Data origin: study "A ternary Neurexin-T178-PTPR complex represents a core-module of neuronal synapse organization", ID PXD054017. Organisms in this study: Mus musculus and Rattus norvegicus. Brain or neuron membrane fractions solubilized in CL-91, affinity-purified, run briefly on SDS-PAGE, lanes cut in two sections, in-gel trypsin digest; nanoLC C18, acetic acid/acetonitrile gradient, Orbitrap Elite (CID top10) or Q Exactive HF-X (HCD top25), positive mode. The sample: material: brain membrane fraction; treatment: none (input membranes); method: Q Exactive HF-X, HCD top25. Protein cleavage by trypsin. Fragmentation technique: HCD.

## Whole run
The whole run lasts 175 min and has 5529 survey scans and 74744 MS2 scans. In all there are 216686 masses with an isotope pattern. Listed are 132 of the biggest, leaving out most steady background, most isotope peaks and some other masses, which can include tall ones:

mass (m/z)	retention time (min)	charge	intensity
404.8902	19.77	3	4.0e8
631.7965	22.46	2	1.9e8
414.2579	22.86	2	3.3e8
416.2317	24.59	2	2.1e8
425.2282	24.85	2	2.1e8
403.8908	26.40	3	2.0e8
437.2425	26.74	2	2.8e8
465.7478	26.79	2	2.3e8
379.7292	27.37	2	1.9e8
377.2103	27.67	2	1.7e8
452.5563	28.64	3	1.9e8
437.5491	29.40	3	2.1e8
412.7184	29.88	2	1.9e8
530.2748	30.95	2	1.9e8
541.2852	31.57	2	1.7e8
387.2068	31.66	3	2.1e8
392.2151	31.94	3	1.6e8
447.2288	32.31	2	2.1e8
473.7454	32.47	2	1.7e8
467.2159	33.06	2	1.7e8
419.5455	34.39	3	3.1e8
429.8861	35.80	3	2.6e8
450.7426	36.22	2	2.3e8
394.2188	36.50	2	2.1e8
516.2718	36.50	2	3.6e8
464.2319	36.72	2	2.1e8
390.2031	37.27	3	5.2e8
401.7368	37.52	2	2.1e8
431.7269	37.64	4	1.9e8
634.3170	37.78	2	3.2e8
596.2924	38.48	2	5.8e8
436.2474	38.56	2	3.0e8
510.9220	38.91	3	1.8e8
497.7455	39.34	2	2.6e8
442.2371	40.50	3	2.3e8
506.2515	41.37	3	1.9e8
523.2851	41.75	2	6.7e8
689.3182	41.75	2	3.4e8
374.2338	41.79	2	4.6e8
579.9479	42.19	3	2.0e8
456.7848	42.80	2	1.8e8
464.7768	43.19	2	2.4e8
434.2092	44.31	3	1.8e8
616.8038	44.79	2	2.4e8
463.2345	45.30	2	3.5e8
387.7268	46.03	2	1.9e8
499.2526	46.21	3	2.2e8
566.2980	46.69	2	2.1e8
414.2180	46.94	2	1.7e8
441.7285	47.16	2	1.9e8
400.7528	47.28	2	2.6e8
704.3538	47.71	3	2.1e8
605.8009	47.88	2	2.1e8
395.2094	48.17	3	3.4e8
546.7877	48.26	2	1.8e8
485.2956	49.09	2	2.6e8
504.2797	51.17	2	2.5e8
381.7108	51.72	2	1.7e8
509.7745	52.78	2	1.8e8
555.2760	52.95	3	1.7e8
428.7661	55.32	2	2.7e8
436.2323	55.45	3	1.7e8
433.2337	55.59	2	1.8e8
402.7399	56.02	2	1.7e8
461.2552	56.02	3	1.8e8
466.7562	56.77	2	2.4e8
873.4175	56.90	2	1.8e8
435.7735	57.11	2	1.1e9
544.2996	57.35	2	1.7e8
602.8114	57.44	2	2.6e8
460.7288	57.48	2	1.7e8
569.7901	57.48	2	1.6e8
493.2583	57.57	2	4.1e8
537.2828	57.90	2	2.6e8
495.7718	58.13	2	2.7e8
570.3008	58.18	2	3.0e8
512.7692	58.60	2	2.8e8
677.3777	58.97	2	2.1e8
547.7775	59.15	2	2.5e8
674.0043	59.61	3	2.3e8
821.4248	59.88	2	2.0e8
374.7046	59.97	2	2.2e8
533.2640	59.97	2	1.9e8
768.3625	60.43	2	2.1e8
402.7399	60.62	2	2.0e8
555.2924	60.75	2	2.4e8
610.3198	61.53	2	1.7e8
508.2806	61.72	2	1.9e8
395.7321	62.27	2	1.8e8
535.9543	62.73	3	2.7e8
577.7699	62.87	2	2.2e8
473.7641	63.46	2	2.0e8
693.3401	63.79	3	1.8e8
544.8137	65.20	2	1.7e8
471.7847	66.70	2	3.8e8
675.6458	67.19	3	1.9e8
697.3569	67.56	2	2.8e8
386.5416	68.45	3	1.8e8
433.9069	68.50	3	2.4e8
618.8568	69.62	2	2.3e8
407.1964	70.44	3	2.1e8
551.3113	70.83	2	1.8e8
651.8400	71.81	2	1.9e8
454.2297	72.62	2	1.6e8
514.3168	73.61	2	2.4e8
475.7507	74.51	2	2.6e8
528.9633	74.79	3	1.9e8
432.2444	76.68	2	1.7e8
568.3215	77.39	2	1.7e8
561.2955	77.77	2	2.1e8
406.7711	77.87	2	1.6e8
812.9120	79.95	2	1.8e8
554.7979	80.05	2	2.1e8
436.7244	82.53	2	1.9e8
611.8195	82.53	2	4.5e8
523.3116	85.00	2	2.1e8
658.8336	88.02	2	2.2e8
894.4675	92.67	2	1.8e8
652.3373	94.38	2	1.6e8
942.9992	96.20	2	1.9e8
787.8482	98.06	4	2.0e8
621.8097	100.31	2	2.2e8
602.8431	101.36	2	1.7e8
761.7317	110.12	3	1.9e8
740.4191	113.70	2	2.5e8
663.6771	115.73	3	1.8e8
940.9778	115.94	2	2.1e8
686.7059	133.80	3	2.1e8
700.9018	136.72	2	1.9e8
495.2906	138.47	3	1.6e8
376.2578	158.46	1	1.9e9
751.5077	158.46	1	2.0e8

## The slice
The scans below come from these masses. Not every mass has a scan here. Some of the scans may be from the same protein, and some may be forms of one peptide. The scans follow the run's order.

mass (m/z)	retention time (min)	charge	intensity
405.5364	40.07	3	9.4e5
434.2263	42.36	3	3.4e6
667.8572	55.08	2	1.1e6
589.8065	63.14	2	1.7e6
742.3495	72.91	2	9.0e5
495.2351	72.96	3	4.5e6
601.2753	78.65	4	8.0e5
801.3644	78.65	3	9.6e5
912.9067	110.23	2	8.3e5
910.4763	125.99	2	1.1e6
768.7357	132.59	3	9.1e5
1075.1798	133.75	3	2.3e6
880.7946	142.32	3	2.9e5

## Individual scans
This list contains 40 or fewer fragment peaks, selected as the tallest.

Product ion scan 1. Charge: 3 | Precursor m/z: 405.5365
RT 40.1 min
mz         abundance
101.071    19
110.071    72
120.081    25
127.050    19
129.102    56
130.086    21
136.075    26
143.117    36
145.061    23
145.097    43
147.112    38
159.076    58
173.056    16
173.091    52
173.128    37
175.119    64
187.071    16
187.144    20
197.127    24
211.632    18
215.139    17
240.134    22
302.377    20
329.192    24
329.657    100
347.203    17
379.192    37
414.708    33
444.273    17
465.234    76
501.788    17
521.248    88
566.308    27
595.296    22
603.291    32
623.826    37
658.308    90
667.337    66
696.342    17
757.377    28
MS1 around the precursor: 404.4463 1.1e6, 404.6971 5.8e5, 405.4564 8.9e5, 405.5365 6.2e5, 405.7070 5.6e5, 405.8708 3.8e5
Candidate: DGLTAVHC[Propionamide]ATR (0.75)
From: SH3 and multiple ankyrin repeat domains protein 3 (Shank3, Q4ACU6), if the peptide is right
Ions assigned: 110.071: imm H, 145.061: a2, 145.097: int. TA-CO, 173.056: b2, 173.091: int. TA, 175.119: y1, 187.144: int. LT-CO, 197.127: int. LT-H2O, 215.139: int. LT, 329.192: y3-H2O, 329.657: y5^2+, 347.203: y3, 379.192: y6^2+, 414.708: y7^2+, 465.234: y8^2+, 521.248: y4, 658.308: y5, 757.377: y6

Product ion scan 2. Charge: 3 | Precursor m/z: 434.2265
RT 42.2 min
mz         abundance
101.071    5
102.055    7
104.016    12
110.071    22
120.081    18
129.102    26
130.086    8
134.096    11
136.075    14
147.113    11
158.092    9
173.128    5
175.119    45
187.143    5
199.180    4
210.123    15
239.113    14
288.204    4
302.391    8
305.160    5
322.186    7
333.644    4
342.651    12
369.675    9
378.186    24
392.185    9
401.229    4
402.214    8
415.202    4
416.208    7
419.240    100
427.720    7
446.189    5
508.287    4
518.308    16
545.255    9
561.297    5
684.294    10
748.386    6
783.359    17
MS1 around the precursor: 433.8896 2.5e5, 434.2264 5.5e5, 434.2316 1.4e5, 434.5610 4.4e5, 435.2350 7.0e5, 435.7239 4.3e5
Candidate: THKDSDVVPFR (0.99)
From: SH3 and multiple ankyrin repeat domains protein 3 (Shank3, Q4ACU6)
Ions assigned: 110.071: imm H, 120.081: imm F, 158.092: y1-NH3, 175.119: y1, 210.123: y3^2+, 239.113: b2, 305.160: y2-NH3, 322.186: y2, 333.644: b6-H2O^2+, 342.651: b6^2+, 392.185: b7^2+, 401.229: y3-H2O, 402.214: y3-NH3, 419.240: y3, 446.189: int. KDSD, 518.308: y4, 684.294: b6, 783.359: b7

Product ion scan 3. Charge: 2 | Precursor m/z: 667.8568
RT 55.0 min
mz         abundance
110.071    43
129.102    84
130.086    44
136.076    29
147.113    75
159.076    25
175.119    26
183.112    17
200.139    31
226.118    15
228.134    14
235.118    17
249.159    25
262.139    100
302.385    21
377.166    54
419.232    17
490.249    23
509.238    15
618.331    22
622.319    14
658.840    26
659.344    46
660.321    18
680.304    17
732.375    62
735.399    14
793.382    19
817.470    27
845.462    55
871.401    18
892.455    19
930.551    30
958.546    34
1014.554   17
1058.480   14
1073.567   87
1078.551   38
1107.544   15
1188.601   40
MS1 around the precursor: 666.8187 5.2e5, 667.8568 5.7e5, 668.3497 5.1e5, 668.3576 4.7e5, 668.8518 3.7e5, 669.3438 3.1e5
Candidate: RVYAQNLIDDK (0.98)
From: SH3 and multiple ankyrin repeat domains protein 3 (Shank3, Q4ACU6)
Ions assigned: 129.102: y1-H2O, 130.086: y1-NH3, 136.076: imm Y, 147.113: y1, 200.139: int. NL-CO, 228.134: int. NL, 262.139: y2, 377.166: y3, 490.249: y4, 618.331: b5, 659.344: precursor-NH3^2+, 732.375: b6, 817.470: a7, 845.462: b7, 930.551: a8, 958.546: b8, 1073.567: b9, 1188.601: b10

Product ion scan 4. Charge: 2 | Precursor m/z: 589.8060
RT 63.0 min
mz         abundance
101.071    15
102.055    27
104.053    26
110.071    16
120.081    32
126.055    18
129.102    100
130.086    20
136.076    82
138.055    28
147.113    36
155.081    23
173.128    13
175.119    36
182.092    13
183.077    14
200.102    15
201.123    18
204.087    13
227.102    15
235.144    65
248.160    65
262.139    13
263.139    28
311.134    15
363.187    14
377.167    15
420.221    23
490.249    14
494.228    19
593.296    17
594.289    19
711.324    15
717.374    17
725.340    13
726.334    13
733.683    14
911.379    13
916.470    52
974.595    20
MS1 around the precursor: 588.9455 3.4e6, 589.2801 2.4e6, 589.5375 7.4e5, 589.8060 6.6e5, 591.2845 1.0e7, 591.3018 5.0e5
Compared with scan 3, this peptide measures about 156.10 Da lighter. Recurring here: scan 3's y1, y2, y3 and y4.
Candidate: VYAQNLIDDK (0.99)
From: SH3 and multiple ankyrin repeat domains protein 3 (Shank3, Q4ACU6)
Ions assigned: 101.071: imm Q, 129.102: y1-H2O, 130.086: y1-NH3, 136.076: imm Y, 147.113: y1, 235.144: a2, 262.139: y2, 263.139: b2, 377.167: y3, 490.249: y4, 717.374: y6, 916.470: y8

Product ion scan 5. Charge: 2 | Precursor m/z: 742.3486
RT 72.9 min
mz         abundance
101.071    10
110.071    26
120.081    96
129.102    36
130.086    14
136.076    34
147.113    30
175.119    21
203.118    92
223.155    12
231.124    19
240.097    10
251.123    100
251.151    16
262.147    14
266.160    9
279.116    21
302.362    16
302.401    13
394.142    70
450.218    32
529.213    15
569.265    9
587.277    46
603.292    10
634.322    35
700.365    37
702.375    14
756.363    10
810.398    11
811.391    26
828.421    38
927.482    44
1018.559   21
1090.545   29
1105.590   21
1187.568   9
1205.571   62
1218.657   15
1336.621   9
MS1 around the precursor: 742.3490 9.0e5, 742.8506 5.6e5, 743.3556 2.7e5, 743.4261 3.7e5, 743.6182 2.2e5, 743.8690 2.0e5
Candidate: FMDYVQLHSTDK (0.99)
From: SH3 and multiple ankyrin repeat domains protein 3 (Shank3, Q4ACU6)
Ions assigned: 101.071: imm Q, 110.071: imm H, 120.081: imm F, 129.102: y1-H2O, 130.086: y1-NH3, 136.076: imm Y, 147.113: y1, 223.155: int. LH-CO, 251.123: a2, 251.151: int. LH, 279.116: b2, 394.142: b3, 450.218: y4, 569.265: y5-H2O, 587.277: y5, 603.292: y10^2+, 700.365: y6, 811.391: y7-NH3, 828.421: y7, 927.482: y8, 1090.545: y9, 1187.568: y10-H2O, 1205.571: y10, 1336.621: y11

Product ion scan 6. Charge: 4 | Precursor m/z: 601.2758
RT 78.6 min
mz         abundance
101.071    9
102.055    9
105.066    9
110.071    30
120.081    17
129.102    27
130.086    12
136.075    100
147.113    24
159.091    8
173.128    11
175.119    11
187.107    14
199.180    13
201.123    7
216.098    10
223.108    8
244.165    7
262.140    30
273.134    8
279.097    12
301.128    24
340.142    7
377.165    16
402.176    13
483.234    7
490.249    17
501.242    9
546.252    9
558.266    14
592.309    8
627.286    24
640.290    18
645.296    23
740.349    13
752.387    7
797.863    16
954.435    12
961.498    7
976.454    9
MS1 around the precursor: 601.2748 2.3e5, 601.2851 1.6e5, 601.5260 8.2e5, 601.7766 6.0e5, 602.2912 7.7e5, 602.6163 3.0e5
Candidate: HYTVGSYDSLTSHSDYVIDDK (0.99)
From: SH3 and multiple ankyrin repeat domains protein 3 (Shank3, Q4ACU6)
Ions assigned: 110.071: imm H, 129.102: y1-H2O, 130.086: y1-NH3, 136.075: imm Y, 147.113: y1, 173.128: int. TV-CO, 201.123: int. TV, 262.140: y2, 273.134: a2, 279.097: int. YD, 301.128: b2, 377.165: y3, 402.176: b3, 483.234: b4-H2O, 490.249: y4, 501.242: b4, 546.252: y9^2+, 558.266: b5, 627.286: b6-H2O, 640.290: y11^2+, 645.296: b6, 740.349: y13^2+, 752.387: y6, 797.863: y14^2+, 954.435: y8

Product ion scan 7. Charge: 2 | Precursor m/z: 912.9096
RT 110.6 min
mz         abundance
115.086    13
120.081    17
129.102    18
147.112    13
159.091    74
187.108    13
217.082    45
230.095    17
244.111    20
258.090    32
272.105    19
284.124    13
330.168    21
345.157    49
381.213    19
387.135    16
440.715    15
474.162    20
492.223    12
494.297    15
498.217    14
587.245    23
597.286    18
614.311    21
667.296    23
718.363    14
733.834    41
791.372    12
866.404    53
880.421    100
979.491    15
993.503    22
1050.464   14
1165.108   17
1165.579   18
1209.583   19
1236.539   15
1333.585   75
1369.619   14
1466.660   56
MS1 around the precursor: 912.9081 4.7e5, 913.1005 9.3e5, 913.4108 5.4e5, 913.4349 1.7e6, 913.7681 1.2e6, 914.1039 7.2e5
Candidate: TGWFPADC[Carbamidomethyl]VEEVQMR (0.90)
From: SH3 and multiple ankyrin repeat domains protein 3 (Shank3, Q4ACU6)
Ions assigned: 120.081: imm F, 159.091: imm W, 284.124: int. PAD, 345.157: b3, 492.223: b4, 667.296: y11^2+, 791.372: y6, 1050.464: y8, 1236.539: y10, 1333.585: y11

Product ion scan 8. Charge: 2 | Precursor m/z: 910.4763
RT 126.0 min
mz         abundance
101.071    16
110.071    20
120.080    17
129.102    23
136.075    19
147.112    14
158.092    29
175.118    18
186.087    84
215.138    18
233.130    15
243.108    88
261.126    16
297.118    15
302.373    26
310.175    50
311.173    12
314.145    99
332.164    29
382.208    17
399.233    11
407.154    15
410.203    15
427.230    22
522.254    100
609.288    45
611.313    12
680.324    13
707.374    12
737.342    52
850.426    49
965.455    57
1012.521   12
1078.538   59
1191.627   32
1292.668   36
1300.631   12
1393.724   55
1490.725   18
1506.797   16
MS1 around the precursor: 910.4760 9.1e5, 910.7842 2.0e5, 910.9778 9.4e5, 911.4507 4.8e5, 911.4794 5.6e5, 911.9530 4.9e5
Candidate: NAGALTTLLDLGASPDYK (0.99)
From: SH3 and multiple ankyrin repeat domains protein 3 (Shank3, Q4ACU6)
Ions assigned: 129.102: y1-H2O, 136.075: imm Y, 147.112: y1, 158.092: a2, 186.087: b2, 215.138: int. LT, 243.108: b3, 297.118: b4-NH3, 310.175: y2, 311.173: y2 M+1, 314.145: b4, 399.233: a5, 410.203: b5-NH3, 427.230: b5, 522.254: y4, 609.288: y5, 611.313: b7-H2O, 680.324: y6, 737.342: y7, 850.426: y8, 965.455: y9, 1078.538: y10, 1191.627: y11, 1292.668: y12, 1393.724: y13, 1506.797: y14

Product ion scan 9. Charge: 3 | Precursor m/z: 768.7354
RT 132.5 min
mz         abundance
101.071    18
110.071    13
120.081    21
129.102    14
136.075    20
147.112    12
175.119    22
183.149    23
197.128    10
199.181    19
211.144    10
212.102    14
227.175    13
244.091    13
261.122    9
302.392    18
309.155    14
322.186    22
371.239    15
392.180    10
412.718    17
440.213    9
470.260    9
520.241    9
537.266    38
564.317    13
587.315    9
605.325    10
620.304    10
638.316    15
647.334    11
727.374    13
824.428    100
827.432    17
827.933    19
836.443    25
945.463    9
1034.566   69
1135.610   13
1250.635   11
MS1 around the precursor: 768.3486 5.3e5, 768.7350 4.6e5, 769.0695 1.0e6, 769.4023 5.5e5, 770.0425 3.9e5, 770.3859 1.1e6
Candidate: LLQDYPPNLDTPLPYLEFR (0.99)
From: SH3 and multiple ankyrin repeat domains protein 3 (Shank3, Q4ACU6)
Ions assigned: 101.071: imm Q, 120.081: imm F, 136.075: imm Y, 175.119: y1, 183.149: int. PL-CO, 199.181: a2, 211.144: int. PL, 212.102: int. PN, 227.175: b2, 244.091: int. QD, 261.122: int. YP, 309.155: int. PPN, 322.186: y2, 412.718: y6^2+, 440.213: int. PNLD, 470.260: b4, 520.241: int. LQDY, 537.266: int. PPNLD, 564.317: y4, 638.316: int. PPNLDT, 727.374: y5, 824.428: y6, 827.432: b7, 827.933: y14-NH3^2+, 836.443: y14^2+, 1034.566: y8, 1135.610: y9, 1250.635: y10

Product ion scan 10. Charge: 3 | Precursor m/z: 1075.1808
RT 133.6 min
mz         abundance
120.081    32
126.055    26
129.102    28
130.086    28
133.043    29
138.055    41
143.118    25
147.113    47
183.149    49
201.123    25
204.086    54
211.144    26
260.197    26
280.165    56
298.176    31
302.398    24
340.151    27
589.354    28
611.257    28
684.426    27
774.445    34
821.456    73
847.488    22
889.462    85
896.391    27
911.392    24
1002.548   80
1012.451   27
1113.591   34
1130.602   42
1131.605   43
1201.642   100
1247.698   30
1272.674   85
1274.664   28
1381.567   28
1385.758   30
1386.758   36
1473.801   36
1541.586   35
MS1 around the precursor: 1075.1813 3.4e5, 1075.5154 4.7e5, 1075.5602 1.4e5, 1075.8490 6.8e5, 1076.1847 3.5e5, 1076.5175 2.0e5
Candidate: GLDPNFHDPDSGEC[Carbamidomethyl]PLSLAAQLDNATDLLK (0.90)
From: SH3 and multiple ankyrin repeat domains protein 3 (Shank3, Q4ACU6)
Ions assigned: 120.081: imm F, 129.102: y1-H2O, 130.086: y1-NH3, 133.043: imm C(cam), 143.118: a2, 147.113: y1, 183.149: int. PL-CO, 201.123: int. LS, 211.144: int. PL, 260.197: y2, 280.165: int. PLS-H2O, 298.176: int. PLS, 589.354: y5, 611.257: int. PNFHD, 774.445: y7, 889.462: y8, 896.391: b8, 1002.548: y9, 1113.591: y10-NH3, 1130.602: y10, 1131.605: y10 M+1, 1201.642: y11, 1272.674: y12, 1381.567: b13, 1385.758: y13, 1386.758: y13 M+1, 1541.586: b14

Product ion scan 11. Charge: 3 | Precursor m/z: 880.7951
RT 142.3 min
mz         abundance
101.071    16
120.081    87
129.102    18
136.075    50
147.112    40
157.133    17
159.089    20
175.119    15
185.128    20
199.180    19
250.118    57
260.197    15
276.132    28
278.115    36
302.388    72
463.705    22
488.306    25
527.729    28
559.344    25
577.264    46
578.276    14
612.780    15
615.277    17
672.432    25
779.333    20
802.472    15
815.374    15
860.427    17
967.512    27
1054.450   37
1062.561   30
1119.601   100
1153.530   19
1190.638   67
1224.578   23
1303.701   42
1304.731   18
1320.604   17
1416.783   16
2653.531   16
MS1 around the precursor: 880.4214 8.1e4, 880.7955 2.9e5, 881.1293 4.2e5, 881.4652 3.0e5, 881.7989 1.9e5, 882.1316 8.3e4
Candidate: NYNSQTAFQVAIIAGNFELAEVIK (0.99)
From: SH3 and multiple ankyrin repeat domains protein 3 (Shank3, Q4ACU6)
Ions assigned: 101.071: imm Q, 120.081: imm F, 129.102: y1-H2O, 136.075: imm Y, 147.112: y1, 157.133: int. AI-CO, 185.128: int. AI, 250.118: a2, 260.197: y2, 276.132: int. FQ, 278.115: b2, 488.306: y4, 559.344: y5, 672.432: y6, 779.333: b7, 1054.450: b9, 1062.561: y9, 1119.601: y10, 1153.530: b10, 1190.638: y11, 1224.578: b11, 1303.701: y12, 1320.604: b12-NH3, 1416.783: y13

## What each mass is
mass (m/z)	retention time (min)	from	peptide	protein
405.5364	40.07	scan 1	DGLTAVHC[Propionamide]ATR (uncertain)	Shank3, if the peptide is right
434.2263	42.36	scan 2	THKDSDVVPFR	Shank3
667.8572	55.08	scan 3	RVYAQNLIDDK	Shank3
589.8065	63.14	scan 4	VYAQNLIDDK	Shank3
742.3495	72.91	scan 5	FMDYVQLHSTDK	Shank3
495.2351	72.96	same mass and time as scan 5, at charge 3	FMDYVQLHSTDK	Shank3
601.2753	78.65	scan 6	HYTVGSYDSLTSHSDYVIDDK	Shank3
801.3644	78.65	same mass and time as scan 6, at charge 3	HYTVGSYDSLTSHSDYVIDDK	Shank3
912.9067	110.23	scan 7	TGWFPADC[Carbamidomethyl]VEEVQMR	Shank3
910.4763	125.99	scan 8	NAGALTTLLDLGASPDYK	Shank3
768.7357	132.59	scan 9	LLQDYPPNLDTPLPYLEFR	Shank3
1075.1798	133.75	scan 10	GLDPNFHDPDSGEC[Carbamidomethyl]PLSLAAQLDNATDLLK	Shank3
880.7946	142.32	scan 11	NYNSQTAFQVAIIAGNFELAEVIK	Shank3

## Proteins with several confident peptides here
- Scans 2, 3, 4, 5, 6, 7, 8, 9, 10 and 11: 10 peptides of SH3 and multiple ankyrin repeat domains protein 3 (Shank3, Q4ACU6). These scans cover residues 73-91, 95-105, 119-130, 138-167, 195-212, 313-347, 516-530 and 549-569 of its 1730 residues. Scan 1 may belong here too.